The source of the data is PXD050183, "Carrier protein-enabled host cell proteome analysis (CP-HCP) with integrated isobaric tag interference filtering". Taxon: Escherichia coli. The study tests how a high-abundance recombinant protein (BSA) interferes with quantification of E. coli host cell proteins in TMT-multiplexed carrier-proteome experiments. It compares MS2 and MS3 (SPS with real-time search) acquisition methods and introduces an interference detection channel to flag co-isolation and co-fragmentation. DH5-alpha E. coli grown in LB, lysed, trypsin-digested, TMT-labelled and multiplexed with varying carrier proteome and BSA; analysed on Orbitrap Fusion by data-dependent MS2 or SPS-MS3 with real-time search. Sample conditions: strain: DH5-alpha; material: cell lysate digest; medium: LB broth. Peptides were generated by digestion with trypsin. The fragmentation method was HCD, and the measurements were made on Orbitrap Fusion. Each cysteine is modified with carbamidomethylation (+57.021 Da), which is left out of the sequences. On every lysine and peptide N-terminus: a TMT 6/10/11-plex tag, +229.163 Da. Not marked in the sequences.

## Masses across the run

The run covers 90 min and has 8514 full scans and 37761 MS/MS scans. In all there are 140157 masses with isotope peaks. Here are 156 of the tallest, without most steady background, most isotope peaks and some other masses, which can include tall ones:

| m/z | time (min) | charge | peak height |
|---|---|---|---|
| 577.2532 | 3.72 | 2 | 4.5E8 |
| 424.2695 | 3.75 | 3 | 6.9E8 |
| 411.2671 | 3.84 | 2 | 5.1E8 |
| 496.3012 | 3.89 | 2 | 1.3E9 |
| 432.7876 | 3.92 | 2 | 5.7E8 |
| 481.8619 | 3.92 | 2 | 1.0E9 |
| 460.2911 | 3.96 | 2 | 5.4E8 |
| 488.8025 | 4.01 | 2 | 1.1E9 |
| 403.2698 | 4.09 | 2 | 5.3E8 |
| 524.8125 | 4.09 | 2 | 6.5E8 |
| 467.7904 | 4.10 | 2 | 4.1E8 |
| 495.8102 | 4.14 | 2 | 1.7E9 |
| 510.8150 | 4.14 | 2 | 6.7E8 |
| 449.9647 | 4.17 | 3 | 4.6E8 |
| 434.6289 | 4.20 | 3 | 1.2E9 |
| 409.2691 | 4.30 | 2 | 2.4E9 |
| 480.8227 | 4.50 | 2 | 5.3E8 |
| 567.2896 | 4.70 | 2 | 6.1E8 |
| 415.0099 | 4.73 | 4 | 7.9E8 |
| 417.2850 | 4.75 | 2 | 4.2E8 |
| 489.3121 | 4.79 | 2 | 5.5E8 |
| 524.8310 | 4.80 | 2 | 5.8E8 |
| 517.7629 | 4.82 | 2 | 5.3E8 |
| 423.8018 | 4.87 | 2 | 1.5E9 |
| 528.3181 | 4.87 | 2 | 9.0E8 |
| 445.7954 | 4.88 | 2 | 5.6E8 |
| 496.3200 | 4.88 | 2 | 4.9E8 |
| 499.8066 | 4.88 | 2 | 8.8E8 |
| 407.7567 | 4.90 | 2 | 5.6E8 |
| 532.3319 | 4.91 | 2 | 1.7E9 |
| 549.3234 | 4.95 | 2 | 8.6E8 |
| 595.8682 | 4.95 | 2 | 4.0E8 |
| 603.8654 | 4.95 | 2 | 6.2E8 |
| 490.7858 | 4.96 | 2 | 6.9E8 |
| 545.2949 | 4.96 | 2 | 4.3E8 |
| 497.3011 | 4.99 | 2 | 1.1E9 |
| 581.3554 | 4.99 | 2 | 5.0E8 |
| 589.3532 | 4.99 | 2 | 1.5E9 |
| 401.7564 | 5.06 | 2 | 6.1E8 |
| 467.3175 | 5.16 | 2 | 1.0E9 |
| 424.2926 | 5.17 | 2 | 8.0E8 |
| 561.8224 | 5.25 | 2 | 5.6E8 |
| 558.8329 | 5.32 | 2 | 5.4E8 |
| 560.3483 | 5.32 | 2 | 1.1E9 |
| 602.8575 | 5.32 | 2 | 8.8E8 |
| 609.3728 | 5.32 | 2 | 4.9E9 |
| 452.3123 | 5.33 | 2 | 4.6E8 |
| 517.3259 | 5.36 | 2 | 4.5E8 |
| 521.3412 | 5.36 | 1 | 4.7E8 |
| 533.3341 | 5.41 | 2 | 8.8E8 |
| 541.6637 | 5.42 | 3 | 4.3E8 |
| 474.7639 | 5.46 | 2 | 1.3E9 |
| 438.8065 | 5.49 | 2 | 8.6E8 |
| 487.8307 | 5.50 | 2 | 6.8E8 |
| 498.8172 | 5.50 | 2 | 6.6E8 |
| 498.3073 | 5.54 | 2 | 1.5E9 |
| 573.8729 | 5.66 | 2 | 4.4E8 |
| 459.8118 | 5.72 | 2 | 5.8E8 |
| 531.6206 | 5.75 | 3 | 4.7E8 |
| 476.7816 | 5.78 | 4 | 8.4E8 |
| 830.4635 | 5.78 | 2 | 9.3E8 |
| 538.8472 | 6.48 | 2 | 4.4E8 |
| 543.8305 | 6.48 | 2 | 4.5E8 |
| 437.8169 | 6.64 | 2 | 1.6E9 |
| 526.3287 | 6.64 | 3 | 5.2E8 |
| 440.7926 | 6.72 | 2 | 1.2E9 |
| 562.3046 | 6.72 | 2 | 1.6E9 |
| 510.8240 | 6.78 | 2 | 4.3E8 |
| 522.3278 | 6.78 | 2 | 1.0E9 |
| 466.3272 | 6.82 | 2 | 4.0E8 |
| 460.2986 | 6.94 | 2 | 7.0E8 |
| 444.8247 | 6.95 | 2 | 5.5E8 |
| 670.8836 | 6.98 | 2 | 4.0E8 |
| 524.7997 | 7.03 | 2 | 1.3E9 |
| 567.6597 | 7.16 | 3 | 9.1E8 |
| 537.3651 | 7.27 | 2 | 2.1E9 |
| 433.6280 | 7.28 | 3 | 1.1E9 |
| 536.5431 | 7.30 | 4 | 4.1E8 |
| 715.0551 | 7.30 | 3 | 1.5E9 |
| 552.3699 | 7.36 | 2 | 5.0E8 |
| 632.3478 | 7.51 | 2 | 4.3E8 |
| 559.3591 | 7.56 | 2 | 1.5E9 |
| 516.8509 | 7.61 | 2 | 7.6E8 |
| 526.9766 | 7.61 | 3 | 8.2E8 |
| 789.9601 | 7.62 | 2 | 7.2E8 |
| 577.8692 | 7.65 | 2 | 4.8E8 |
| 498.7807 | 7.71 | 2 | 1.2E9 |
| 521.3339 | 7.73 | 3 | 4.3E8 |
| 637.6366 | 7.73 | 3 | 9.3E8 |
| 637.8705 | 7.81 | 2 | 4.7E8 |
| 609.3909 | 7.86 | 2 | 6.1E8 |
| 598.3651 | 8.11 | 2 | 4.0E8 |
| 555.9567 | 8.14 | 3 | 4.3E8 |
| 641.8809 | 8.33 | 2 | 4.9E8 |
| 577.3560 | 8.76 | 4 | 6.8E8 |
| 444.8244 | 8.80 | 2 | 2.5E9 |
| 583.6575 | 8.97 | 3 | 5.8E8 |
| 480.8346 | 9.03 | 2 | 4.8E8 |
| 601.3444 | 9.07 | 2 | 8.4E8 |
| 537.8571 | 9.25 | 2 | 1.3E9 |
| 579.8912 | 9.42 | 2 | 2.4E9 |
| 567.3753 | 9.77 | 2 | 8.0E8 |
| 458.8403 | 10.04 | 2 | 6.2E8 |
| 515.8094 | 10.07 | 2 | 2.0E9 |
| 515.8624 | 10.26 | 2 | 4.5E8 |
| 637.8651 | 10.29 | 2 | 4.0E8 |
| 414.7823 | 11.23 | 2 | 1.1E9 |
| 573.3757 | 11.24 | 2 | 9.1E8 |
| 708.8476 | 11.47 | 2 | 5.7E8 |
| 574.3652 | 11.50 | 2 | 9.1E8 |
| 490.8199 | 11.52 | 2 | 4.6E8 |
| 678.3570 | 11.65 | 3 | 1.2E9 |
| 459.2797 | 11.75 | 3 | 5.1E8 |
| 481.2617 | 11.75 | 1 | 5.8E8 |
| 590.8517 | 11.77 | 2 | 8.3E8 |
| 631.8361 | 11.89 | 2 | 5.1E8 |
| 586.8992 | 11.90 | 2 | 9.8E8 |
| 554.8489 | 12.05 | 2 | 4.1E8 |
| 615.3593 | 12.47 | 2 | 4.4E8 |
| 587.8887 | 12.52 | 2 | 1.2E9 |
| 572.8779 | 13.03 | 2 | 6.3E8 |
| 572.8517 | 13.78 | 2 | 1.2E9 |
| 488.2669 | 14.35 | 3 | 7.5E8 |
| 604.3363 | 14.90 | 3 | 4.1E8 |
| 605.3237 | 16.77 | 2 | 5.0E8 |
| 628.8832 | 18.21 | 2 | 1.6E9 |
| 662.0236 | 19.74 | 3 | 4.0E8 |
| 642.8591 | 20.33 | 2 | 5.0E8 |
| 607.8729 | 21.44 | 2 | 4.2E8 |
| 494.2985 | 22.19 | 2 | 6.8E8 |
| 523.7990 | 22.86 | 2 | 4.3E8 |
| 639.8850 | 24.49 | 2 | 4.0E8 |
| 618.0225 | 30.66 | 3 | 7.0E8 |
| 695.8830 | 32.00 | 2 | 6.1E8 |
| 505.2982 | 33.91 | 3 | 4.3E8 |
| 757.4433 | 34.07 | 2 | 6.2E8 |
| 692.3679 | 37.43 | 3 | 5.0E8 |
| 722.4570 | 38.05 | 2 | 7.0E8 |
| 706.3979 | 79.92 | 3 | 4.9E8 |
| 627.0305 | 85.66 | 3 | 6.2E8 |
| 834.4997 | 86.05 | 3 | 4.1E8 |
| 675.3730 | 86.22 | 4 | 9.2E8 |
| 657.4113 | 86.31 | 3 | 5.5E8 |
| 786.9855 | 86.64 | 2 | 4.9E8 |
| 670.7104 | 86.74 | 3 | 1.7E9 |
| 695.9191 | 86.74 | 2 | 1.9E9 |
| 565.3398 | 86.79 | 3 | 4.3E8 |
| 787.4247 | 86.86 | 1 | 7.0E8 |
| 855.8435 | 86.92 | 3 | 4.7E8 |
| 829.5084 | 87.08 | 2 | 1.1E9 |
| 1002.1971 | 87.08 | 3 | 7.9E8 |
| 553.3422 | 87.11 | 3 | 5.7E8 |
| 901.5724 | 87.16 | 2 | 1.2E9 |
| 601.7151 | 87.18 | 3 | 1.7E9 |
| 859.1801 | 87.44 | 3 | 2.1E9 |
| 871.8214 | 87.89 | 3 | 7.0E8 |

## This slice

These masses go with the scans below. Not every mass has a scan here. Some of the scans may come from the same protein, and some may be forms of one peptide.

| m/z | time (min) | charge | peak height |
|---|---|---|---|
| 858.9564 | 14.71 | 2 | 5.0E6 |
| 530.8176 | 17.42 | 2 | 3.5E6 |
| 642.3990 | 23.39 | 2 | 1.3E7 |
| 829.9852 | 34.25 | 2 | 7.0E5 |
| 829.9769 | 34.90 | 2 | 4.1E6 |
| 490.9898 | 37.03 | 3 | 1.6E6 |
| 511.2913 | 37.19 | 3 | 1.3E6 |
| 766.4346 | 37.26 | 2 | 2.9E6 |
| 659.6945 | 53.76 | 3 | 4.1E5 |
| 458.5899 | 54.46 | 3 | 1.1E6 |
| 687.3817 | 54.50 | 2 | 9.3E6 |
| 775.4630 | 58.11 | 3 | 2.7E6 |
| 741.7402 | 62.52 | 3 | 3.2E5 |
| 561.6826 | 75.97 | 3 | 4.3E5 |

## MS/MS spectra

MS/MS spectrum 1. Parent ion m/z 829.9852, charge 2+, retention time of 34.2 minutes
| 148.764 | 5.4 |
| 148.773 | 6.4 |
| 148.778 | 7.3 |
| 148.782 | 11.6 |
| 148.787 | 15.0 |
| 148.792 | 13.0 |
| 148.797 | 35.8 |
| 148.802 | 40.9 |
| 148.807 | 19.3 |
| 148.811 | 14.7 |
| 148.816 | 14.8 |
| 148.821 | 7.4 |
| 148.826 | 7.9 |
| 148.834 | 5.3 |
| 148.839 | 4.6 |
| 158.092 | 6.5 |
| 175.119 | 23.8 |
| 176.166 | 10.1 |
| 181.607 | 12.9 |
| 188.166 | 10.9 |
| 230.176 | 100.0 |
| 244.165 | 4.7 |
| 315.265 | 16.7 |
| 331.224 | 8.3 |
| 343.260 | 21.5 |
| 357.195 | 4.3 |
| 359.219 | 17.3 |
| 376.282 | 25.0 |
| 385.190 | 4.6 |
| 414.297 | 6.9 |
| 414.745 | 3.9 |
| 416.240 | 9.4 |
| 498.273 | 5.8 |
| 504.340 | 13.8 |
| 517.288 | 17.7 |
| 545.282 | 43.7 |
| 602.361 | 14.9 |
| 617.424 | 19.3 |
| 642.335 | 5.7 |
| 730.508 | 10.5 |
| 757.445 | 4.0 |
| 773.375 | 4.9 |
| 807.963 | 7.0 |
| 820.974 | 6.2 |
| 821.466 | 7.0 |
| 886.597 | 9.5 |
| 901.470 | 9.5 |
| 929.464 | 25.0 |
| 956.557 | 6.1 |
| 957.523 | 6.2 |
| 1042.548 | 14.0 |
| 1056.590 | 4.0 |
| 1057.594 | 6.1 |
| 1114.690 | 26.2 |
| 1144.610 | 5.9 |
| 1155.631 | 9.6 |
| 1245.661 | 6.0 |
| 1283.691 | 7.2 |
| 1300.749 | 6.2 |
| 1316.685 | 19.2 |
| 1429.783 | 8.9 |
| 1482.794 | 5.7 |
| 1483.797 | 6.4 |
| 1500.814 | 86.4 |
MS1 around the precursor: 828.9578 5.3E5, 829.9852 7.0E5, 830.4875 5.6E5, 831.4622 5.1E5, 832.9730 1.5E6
Peptide: EGEPMGVIIQK
Estimated confidence: 99%
Also possible: -
Assigned peaks: 331.22 (a1) | 359.22 (b1) | 376.28 (y1) | 385.19 (internal PMGV) | 416.24 (b2) | 504.34 (y2) | 517.29 (a3) | 545.28 (b3) | 617.42 (y3) | 642.34 (b4) | 730.51 (y4) | 773.38 (b5) | 820.97 (precursor-H2O²⁺) | 821.47 (precursor-NH3²⁺) | 886.60 (y6) | 901.47 (a7) | 929.46 (b7) | 1042.55 (b8) | 1114.69 (y8) | 1155.63 (b9) | 1283.69 (b10) | 1300.75 (y10)

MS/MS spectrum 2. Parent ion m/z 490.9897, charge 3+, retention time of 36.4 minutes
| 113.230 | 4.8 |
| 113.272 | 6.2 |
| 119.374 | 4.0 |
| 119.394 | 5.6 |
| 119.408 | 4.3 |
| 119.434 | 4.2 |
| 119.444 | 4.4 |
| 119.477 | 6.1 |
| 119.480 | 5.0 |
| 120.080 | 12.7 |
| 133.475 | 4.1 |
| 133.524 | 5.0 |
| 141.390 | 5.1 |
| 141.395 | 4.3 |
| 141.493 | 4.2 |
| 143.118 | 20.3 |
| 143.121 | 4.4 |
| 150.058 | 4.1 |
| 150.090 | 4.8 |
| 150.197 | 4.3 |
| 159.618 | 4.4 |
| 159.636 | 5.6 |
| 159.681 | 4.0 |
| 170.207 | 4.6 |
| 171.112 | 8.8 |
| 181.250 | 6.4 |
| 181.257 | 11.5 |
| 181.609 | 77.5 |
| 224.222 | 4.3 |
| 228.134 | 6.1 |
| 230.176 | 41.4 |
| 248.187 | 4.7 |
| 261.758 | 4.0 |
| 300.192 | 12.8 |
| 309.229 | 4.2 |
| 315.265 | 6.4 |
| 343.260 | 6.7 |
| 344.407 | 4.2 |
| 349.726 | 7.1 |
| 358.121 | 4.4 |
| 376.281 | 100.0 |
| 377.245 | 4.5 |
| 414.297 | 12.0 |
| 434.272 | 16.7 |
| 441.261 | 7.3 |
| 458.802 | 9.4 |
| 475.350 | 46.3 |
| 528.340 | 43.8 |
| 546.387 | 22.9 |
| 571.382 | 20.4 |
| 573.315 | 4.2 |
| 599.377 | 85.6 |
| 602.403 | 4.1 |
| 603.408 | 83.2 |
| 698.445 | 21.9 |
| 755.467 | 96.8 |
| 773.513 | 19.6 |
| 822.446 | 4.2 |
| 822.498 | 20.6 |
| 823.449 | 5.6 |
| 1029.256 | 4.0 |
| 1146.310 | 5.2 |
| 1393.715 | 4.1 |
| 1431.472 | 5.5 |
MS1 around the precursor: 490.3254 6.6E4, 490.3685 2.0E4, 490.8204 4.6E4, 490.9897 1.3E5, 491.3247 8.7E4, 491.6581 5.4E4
Peptide: LANAVGIGAVK
Estimated confidence: 99%
Also possible: -
Assigned peaks: 315.27 (a1) | 343.26 (b1) | 376.28 (y1) | 414.30 (b2) | 475.35 (y2) | 528.34 (b3) | 546.39 (y3) | 571.38 (a4) | 599.38 (b4) | 603.41 (y4) | 698.45 (b5) | 755.47 (b6) | 773.51 (y6)

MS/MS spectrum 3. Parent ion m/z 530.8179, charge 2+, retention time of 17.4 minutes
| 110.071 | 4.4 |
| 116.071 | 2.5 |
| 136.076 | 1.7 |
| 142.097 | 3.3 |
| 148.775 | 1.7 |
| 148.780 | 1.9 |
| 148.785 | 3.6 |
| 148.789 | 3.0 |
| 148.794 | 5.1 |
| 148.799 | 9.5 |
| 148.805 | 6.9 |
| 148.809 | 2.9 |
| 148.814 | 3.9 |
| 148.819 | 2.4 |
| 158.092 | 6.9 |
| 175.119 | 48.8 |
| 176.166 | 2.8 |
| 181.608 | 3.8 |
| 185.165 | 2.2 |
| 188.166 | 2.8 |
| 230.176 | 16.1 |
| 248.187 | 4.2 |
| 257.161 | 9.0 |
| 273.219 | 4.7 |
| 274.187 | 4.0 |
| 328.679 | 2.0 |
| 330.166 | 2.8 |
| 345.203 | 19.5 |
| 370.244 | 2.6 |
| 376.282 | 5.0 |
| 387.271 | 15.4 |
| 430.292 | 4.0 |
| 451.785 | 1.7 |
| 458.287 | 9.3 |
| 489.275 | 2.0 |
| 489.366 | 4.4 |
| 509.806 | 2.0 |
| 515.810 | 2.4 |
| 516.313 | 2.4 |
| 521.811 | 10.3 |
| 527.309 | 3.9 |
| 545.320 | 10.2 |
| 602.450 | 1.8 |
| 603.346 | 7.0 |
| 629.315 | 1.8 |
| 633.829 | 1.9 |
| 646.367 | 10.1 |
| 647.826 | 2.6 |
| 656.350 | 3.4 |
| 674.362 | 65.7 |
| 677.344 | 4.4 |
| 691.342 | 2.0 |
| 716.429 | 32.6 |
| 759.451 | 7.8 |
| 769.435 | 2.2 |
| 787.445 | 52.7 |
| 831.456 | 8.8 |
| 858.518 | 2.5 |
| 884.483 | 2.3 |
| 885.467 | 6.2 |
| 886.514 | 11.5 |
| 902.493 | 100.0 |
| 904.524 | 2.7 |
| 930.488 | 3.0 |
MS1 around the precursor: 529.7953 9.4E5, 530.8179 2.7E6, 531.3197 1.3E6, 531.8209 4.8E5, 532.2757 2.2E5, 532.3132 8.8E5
Peptide: DISELVR
Estimated confidence: 99%
Also possible: -
Assigned peaks: 158.09 (y1-NH3) | 175.12 (y1) | 257.16 (y2-NH3) | 274.19 (y2) | 330.17 (internal ISE) | 345.20 (b1) | 370.24 (y3-NH3) | 387.27 (y3) | 430.29 (a2) | 458.29 (b2) | 516.31 (y4) | 521.81 (precursor-H2O²⁺) | 527.31 (b3-H2O) | 545.32 (b3) | 603.35 (y5) | 646.37 (a4) | 656.35 (b4-H2O) | 674.36 (b4) | 716.43 (y6) | 759.45 (a5) | 769.44 (b5-H2O) | 787.45 (b5) | 858.52 (a6) | 886.51 (b6)

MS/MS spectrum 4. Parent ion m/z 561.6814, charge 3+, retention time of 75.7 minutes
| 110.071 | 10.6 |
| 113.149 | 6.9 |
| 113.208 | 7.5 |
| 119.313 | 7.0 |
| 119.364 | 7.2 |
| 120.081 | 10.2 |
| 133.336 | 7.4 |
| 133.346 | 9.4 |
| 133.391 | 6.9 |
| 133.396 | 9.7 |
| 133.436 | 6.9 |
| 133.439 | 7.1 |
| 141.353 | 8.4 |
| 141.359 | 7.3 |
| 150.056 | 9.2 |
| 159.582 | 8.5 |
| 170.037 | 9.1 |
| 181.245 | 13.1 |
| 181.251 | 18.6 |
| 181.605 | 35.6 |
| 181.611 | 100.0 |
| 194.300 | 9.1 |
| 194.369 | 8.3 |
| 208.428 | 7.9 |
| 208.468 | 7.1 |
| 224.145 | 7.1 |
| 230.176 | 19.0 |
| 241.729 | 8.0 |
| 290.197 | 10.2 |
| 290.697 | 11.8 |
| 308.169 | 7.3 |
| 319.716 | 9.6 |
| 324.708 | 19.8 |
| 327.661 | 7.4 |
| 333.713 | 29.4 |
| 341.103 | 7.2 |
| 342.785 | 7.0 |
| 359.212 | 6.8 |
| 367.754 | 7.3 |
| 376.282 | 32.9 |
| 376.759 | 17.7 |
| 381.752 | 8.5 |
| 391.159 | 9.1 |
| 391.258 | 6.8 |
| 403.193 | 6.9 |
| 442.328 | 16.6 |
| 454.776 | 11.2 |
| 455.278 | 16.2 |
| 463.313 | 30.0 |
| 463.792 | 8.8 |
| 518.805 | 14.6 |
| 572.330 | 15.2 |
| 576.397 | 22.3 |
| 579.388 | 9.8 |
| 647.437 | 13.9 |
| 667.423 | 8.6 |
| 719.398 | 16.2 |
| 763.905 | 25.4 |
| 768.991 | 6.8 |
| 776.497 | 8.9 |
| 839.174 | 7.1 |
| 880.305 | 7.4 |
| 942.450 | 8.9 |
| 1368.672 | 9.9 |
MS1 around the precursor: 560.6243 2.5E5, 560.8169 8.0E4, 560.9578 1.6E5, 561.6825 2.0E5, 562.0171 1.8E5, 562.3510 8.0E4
Peptide: VLHSLEQALSK
Estimated confidence: 99%
Also possible: -
Assigned peaks: 110.07 (imm H) | 290.20 (b3²⁺) | 324.71 (b4-H2O²⁺) | 333.71 (b4²⁺) | 376.28 (y1) | 442.33 (b2) | 454.78 (b6²⁺) | 463.31 (y2) | 518.81 (b7²⁺) | 576.40 (y3) | 579.39 (b3) | 647.44 (y4)

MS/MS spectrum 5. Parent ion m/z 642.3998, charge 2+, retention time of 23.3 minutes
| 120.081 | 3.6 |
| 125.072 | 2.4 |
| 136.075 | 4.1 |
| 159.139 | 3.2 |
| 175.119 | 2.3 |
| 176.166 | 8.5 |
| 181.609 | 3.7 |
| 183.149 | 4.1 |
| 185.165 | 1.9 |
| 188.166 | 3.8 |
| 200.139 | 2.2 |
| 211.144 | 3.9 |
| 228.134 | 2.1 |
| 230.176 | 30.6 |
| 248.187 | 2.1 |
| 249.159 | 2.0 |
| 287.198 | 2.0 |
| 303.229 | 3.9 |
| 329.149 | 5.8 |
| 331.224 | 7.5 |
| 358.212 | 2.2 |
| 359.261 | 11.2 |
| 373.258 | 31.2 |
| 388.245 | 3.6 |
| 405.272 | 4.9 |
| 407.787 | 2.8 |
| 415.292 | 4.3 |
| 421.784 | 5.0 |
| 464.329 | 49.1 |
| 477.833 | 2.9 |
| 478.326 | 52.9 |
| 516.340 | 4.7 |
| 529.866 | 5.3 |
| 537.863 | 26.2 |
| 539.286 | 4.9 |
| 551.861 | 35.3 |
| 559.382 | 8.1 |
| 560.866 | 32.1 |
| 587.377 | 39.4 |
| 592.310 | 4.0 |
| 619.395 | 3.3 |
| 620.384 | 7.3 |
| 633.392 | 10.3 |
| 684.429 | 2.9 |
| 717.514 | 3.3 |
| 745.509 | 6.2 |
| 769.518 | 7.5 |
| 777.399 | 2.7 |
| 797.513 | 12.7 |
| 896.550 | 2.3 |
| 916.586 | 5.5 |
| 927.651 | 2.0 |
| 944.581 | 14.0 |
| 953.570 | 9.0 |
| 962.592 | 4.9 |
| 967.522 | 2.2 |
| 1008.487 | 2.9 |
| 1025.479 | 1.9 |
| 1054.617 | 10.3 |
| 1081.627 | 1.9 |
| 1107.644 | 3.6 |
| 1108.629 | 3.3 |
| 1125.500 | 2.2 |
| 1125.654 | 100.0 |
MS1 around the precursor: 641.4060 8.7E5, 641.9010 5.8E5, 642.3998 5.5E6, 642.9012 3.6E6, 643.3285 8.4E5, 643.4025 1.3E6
Peptide: unassigned

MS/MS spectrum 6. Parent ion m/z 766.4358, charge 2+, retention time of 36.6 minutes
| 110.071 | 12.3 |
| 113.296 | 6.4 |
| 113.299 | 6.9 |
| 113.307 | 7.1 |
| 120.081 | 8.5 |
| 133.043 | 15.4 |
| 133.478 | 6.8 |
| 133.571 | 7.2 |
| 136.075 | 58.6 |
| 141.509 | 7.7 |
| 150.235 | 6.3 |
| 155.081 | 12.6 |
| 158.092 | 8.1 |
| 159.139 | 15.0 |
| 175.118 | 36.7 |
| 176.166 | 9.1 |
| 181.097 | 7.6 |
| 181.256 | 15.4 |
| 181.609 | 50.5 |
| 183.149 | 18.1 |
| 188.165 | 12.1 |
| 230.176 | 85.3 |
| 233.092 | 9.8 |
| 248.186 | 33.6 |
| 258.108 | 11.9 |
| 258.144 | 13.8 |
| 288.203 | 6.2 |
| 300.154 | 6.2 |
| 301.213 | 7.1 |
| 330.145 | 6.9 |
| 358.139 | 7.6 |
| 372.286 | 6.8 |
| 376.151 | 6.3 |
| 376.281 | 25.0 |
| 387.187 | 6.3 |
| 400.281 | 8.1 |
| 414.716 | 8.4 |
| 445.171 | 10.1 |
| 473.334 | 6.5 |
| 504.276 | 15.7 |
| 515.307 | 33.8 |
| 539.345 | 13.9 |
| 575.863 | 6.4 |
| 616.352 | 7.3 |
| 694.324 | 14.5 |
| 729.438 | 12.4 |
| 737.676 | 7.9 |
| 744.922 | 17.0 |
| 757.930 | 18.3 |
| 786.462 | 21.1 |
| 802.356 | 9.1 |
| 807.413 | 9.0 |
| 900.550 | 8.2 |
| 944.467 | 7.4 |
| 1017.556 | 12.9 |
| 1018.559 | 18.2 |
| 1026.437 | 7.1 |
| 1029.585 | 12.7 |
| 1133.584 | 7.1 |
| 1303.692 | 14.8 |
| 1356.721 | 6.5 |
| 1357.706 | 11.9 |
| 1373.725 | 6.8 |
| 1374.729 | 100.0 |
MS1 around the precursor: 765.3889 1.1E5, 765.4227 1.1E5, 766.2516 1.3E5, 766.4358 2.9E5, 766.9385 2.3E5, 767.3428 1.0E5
Peptide: GLDTLGIETVER
Estimated confidence: 99%
Also possible: -
Assigned peaks: 158.09 (y1-NH3) | 175.12 (y1) | 372.29 (a2) | 400.28 (b2) | 504.28 (y4) | 515.31 (b3) | 616.35 (b4) | 729.44 (b5) | 757.93 (precursor-NH3²⁺) | 786.46 (b6) | 1017.56 (y9)

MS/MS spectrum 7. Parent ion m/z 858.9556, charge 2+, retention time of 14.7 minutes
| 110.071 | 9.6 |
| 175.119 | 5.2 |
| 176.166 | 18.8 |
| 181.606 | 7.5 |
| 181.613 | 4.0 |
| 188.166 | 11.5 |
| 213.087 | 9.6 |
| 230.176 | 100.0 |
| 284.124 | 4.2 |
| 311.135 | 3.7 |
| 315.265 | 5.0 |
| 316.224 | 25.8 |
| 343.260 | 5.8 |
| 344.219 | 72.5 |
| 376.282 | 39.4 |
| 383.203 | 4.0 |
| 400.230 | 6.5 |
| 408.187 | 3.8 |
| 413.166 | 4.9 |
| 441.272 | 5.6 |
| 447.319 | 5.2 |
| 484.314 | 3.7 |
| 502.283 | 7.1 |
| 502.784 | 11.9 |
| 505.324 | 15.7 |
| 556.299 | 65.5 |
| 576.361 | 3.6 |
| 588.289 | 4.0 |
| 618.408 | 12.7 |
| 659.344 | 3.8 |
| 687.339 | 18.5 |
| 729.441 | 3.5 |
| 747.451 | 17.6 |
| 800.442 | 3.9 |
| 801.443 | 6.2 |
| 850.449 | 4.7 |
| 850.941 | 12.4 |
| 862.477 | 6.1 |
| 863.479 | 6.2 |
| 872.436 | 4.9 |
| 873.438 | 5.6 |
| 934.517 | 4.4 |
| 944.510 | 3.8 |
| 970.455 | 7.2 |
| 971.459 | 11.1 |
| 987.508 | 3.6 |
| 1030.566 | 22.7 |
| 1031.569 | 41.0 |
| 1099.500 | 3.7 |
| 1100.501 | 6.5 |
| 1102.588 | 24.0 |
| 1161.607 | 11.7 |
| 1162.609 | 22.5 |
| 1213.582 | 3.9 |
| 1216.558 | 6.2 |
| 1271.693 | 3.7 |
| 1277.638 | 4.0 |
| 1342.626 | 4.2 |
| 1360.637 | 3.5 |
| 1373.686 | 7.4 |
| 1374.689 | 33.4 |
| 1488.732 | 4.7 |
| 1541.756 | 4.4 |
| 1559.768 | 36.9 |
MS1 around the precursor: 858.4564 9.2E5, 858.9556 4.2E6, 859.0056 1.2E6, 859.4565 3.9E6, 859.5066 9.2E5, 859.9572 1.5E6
Peptide: NPDMPADELEK
Estimated confidence: 99%
Also possible: -
Assigned peaks: 213.09 (internal PD) | 316.22 (a1) | 344.22 (b1) | 376.28 (y1) | 441.27 (b2) | 505.32 (y2) | 556.30 (b3) | 618.41 (y3) | 659.34 (a4) | 687.34 (b4) | 729.44 (y4-H2O) | 747.45 (y4) | 850.45 (precursor-NH3²⁺) | 862.48 (y5) | 863.48 (y5 M+1) | 970.46 (b7) | 1030.57 (y7) | 1099.50 (b8) | 1161.61 (y8) | 1373.69 (y10)

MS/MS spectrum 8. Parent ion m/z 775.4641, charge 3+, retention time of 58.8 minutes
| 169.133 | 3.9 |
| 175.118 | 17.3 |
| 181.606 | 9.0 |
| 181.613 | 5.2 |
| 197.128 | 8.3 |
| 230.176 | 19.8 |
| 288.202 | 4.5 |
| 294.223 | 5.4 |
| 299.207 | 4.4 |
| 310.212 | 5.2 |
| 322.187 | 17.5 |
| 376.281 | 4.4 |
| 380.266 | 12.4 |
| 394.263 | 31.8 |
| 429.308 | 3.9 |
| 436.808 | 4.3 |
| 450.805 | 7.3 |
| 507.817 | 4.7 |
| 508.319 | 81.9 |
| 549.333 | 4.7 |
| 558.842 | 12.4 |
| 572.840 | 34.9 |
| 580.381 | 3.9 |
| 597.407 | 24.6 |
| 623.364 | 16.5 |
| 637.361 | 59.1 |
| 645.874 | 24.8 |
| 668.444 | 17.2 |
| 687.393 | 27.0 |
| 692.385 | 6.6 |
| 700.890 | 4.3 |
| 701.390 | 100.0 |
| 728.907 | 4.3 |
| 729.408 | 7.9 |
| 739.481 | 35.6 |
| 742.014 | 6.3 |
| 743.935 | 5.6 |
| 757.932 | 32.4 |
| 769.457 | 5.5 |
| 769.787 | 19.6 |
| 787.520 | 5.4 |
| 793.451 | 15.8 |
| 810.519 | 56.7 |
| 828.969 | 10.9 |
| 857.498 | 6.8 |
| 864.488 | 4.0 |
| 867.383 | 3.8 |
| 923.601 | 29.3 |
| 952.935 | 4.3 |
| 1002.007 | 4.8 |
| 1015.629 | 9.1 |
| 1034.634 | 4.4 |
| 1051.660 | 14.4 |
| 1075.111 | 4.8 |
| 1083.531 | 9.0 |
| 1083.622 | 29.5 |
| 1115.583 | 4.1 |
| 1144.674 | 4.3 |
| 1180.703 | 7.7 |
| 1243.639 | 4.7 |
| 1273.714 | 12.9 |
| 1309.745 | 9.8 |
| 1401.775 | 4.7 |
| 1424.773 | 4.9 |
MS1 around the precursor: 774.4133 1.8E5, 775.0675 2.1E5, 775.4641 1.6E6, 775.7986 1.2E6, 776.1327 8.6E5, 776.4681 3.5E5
Peptide: KAEIDEEQLAAAPVIIR
Estimated confidence: 99%
Also possible: -
Assigned peaks: 169.13 (internal PV-CO) | 175.12 (y1) | 197.13 (internal PV) | 288.20 (y2) | 294.22 (b1²⁺) | 299.21 (y5²⁺) | 310.21 (internal PVI) | 394.26 (b3²⁺) | 450.81 (b4²⁺) | 508.32 (b5²⁺) | 572.84 (b6²⁺) | 580.38 (y5-NH3) | 597.41 (y5) | 637.36 (b7²⁺) | 668.44 (y6) | 692.39 (b8-H2O²⁺) | 701.39 (b8²⁺) | 739.48 (y7) | 757.93 (b9²⁺) | 769.46 (precursor-H2O³⁺) | 769.79 (precursor-NH3³⁺) | 787.52 (b3) | 793.45 (b10²⁺) | 810.52 (y8) | 828.97 (b11²⁺) | 864.49 (b12²⁺) | 923.60 (y9) | 1015.63 (b5) | 1034.63 (y10-NH3) | 1051.66 (y10) | 1144.67 (b6) | 1180.70 (y11) | 1273.71 (b7) | 1309.75 (y12) | 1401.78 (b8) | 1424.77 (y13)

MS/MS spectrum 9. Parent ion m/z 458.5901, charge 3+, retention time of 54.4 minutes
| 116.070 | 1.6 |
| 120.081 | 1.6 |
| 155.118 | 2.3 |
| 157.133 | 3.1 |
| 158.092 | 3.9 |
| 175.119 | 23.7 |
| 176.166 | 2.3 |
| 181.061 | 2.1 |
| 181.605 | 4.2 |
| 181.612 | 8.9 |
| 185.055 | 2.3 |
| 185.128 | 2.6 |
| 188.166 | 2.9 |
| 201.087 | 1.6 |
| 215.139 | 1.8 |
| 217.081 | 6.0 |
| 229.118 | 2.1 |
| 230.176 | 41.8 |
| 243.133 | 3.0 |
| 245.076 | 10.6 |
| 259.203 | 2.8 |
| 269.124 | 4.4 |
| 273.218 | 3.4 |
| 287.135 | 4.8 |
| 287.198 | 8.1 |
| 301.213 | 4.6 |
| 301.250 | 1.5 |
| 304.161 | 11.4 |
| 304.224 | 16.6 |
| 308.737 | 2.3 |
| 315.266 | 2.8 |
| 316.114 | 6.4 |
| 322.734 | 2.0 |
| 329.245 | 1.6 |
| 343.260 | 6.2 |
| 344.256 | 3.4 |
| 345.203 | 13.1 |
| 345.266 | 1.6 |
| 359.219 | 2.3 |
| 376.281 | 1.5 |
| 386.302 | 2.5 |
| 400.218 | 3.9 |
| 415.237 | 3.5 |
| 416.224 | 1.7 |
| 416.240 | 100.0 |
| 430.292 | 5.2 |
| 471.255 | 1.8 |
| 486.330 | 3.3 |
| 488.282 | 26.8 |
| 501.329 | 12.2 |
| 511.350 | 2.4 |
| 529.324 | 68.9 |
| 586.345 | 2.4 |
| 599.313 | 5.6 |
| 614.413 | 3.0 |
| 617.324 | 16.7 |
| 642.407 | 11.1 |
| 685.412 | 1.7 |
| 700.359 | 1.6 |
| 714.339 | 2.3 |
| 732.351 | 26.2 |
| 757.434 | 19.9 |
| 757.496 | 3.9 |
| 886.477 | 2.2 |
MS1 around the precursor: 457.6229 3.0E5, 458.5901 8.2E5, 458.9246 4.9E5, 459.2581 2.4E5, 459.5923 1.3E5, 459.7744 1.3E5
Peptide: ADLLDEALER
Estimated confidence: 99%
Also possible: -
Assigned peaks: 157.13 (internal AL-CO) | 158.09 (y1-NH3) | 175.12 (y1) | 185.13 (internal AL) | 201.09 (internal EA) | 215.14 (internal LE-CO) | 217.08 (internal DE-CO) | 229.12 (internal DL) | 243.13 (internal LE) | 245.08 (internal DE) | 273.22 (a1) | 287.14 (y2-NH3) | 301.21 (b1) | 304.16 (y2) | 316.11 (internal DEA) | 400.22 (y3-NH3) | 416.24 (b2) | 471.26 (y4-NH3) | 488.28 (y4) | 501.33 (a3) | 529.32 (b3) | 599.31 (y5-H2O) | 614.41 (a4) | 617.32 (y5) | 642.41 (b4) | 714.34 (y6-H2O) | 732.35 (y6) | 757.43 (b5) | 886.48 (b6)

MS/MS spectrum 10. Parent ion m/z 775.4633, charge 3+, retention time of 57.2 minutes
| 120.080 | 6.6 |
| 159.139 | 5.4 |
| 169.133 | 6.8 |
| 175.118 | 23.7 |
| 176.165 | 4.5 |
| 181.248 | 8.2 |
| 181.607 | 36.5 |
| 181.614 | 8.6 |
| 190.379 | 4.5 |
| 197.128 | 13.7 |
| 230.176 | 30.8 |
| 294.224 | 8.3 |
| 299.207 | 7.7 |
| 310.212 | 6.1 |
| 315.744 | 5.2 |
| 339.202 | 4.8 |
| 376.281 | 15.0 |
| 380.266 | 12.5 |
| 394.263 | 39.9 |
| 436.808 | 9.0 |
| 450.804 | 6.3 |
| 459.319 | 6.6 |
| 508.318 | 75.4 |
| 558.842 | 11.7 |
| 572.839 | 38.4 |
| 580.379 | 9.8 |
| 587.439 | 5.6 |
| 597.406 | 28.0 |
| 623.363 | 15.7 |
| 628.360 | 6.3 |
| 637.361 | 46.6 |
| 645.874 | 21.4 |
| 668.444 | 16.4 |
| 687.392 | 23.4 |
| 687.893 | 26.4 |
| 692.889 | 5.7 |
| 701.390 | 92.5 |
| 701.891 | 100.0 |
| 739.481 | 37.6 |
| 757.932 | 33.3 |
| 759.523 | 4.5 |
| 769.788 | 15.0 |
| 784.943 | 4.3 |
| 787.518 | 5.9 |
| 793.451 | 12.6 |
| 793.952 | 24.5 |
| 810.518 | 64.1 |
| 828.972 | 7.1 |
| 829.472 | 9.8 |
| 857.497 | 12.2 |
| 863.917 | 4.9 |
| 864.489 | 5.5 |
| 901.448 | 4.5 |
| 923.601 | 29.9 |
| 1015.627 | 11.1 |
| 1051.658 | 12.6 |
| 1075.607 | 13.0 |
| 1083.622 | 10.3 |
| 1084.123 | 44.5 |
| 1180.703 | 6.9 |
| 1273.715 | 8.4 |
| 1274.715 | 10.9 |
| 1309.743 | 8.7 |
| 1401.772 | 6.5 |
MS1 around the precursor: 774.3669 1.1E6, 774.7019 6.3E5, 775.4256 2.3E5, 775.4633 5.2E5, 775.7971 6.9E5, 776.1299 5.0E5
The same precursor as scan 8, but 2 min earlier. Recurring here: that scan's y5²⁺, y6, y7, y8, y9, y10, y11 and y12.
Peptide: KAEIDEEQLAAAPVIIR
Estimated confidence: 99%
Also possible: -
Assigned peaks: 169.13 (internal PV-CO) | 175.12 (y1) | 197.13 (internal PV) | 294.22 (b1²⁺) | 299.21 (y5²⁺) | 310.21 (internal PVI) | 339.20 (internal AAPV) | 394.26 (b3²⁺) | 450.80 (b4²⁺) | 508.32 (b5²⁺) | 572.84 (b6²⁺) | 580.38 (y5-NH3) | 587.44 (b1) | 597.41 (y5) | 628.36 (b7-H2O²⁺) | 637.36 (b7²⁺) | 668.44 (y6) | 692.89 (b8-NH3²⁺) | 701.39 (b8²⁺) | 701.89 (b8²⁺ M+1) | 739.48 (y7) | 757.93 (b9²⁺) | 759.52 (a3) | 769.79 (precursor-NH3³⁺) | 784.94 (b10-NH3²⁺) | 787.52 (b3) | 793.45 (b10²⁺) | 810.52 (y8) | 828.97 (b11²⁺) | 829.47 (b11²⁺ M+1) | 864.49 (b12²⁺) | 923.60 (y9) | 1015.63 (b5) | 1051.66 (y10) | 1075.61 (b16²⁺) | 1180.70 (y11) | 1273.72 (b7) | 1274.72 (b7 M+1) | 1309.74 (y12) | 1401.77 (b8)

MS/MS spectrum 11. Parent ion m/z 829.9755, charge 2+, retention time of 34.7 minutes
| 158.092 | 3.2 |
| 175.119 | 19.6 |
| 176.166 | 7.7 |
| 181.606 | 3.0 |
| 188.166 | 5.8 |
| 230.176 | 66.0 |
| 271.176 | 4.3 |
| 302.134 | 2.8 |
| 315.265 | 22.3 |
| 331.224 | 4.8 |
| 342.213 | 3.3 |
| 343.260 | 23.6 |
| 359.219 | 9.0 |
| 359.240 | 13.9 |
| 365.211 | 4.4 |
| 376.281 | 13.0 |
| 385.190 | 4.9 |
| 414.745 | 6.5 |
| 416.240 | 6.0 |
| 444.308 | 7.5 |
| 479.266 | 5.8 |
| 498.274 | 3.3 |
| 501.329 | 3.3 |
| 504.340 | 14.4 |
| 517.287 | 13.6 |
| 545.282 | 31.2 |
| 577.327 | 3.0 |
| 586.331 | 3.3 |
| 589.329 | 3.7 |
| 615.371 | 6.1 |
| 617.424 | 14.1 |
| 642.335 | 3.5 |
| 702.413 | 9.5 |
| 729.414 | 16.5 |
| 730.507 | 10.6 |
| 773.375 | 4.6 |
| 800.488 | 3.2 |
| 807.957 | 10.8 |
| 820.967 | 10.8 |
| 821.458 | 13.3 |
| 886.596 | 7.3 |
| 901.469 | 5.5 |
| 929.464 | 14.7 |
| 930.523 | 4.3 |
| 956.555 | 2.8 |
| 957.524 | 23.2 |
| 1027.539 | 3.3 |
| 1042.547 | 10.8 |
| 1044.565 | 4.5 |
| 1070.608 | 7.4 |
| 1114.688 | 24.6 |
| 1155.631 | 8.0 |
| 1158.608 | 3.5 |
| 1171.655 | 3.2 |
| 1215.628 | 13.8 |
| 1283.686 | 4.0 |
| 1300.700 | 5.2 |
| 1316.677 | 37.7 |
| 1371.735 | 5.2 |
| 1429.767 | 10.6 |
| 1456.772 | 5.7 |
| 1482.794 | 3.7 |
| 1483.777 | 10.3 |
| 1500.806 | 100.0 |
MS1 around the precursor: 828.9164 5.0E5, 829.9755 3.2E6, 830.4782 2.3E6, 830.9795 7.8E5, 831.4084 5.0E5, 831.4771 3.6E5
The same precursor as scan 1 and at about the same time. The peaks in common include scan 1's b9, b10, y1, y2, y3, y4, y6 and y8.
Peptide: EGEPMGVIIQK
Estimated confidence: 90%
Also possible: -
Assigned peaks: 331.22 (a1) | 359.22 (b1) | 376.28 (y1) | 416.24 (b2) | 504.34 (y2) | 517.29 (a3) | 545.28 (b3) | 617.42 (y3) | 642.34 (b4) | 730.51 (y4) | 773.38 (b5) | 820.97 (precursor-H2O²⁺) | 821.46 (precursor-NH3²⁺) | 886.60 (y6) | 901.47 (a7) | 929.46 (b7) | 1042.55 (b8) | 1114.69 (y8) | 1155.63 (b9) | 1283.69 (b10)

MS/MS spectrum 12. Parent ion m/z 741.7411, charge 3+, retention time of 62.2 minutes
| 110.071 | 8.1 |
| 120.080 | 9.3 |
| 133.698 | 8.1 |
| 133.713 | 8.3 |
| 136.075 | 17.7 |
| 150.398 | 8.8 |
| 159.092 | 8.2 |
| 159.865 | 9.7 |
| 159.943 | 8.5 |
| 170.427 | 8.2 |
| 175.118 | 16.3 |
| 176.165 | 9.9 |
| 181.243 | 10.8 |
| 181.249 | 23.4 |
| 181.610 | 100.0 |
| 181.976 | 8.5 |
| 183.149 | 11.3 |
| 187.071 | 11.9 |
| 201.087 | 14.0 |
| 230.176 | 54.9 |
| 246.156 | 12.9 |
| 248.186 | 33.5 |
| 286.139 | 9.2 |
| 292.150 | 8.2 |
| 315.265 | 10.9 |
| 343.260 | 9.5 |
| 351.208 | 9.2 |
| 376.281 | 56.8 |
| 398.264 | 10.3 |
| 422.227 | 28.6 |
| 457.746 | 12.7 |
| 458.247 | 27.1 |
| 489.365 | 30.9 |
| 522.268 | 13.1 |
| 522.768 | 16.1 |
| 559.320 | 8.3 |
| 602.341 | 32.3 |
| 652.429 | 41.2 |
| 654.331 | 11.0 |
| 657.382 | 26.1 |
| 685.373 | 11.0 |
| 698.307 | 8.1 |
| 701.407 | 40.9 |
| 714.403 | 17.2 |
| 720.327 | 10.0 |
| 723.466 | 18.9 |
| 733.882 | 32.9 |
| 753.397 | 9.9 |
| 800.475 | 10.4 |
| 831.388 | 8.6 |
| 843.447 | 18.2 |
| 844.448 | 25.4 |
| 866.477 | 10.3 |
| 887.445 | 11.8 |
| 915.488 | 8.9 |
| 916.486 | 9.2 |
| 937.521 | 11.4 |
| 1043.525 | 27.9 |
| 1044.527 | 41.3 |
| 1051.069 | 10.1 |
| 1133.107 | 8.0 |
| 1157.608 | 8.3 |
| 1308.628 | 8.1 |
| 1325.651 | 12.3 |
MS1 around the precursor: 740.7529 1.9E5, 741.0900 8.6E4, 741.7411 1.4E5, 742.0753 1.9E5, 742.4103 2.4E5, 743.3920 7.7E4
Peptide: AAEGVGEAELASDAAYLK
Estimated confidence: 90%
Also possible: -
Assigned peaks: 136.08 (imm Y) | 376.28 (y1) | 489.37 (y2) | 652.43 (y3) | 657.38 (b5) | 714.40 (b6) | 723.47 (y4) | 843.45 (b7) | 1043.53 (b9)

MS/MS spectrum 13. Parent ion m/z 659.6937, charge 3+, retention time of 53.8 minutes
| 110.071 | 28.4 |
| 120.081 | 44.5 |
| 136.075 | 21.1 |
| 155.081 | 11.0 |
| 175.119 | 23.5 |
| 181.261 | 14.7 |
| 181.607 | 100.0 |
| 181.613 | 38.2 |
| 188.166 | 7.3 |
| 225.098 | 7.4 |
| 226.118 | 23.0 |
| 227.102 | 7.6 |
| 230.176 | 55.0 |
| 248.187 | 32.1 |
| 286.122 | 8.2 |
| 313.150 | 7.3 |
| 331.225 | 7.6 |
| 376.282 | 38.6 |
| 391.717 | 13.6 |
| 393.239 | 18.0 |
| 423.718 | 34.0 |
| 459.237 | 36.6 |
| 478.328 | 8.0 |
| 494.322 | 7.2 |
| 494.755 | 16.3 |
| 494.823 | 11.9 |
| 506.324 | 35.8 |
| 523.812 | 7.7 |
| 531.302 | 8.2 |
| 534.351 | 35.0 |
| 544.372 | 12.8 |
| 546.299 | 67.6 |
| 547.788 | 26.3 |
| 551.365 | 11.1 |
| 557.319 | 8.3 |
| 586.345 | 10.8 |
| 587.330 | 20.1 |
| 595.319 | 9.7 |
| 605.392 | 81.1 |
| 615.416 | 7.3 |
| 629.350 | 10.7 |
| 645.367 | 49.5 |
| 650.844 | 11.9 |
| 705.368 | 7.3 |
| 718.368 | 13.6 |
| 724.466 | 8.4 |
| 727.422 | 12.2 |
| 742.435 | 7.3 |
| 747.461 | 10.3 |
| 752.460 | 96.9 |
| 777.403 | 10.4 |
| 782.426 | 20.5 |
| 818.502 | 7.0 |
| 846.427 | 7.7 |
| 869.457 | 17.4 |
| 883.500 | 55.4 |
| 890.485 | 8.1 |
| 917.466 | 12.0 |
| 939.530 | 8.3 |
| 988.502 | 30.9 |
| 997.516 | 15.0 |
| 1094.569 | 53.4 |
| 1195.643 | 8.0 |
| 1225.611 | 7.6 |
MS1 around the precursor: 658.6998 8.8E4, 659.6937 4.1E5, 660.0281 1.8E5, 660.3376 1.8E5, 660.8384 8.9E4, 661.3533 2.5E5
Peptide: YLVFMPGASHVGVSQR
Estimated confidence: 99%
Also possible: -
Assigned peaks: 110.07 (imm H) | 120.08 (imm F) | 136.08 (imm Y) | 155.08 (internal PG) | 175.12 (y1) | 225.10 (internal SH) | 226.12 (internal PGA) | 286.12 (internal MPG) | 313.15 (internal PGAS) | 391.72 (y7²⁺) | 546.30 (y5) | 547.79 (y11²⁺) | 605.39 (b3) | 645.37 (y6) | 752.46 (b4) | 782.43 (y7) | 869.46 (y8) | 883.50 (b5) | 997.52 (y10) | 1094.57 (y11) | 1195.64 (b9) | 1225.61 (y12)

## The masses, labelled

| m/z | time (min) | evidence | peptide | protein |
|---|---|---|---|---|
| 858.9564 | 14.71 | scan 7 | NPDMPADELEK | argS |
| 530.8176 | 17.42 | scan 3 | DISELVR | rng |
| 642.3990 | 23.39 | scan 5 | no label | - |
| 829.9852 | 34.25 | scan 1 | EGEPMGVIIQK | argS |
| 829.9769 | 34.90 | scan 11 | EGEPMGVIIQK | argS |
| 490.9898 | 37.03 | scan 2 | LANAVGIGAVK | argS |
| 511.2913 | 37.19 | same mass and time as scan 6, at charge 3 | GLDTLGIETVER | argS |
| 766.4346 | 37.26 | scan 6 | GLDTLGIETVER | argS |
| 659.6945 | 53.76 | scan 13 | YLVFMPGASHVGVSQR | rng |
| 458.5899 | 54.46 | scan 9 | ADLLDEALER | argS |
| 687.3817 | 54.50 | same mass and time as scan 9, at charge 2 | ADLLDEALER | argS |
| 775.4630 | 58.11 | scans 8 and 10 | KAEIDEEQLAAAPVIIR | argS |
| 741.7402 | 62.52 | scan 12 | AAEGVGEAELASDAAYLK | rng |
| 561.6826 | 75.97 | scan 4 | VLHSLEQALSK | rng |

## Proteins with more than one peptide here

- Scans 1, 2, 6, 7, 8, 9, 10 and 11: 6 peptides of Arginine--tRNA ligase (argS, Q8XCH2). These scans cover residues 296-306, 391-400, 409-430, 473-489 and 565-576 of its 577 residues.
- Scans 3, 4, 12 and 13: 4 peptides of Ribonuclease G (rng, P0A9J2). These scans cover residues 92-98, 129-144, 173-190 and 360-370 of its 489 residues.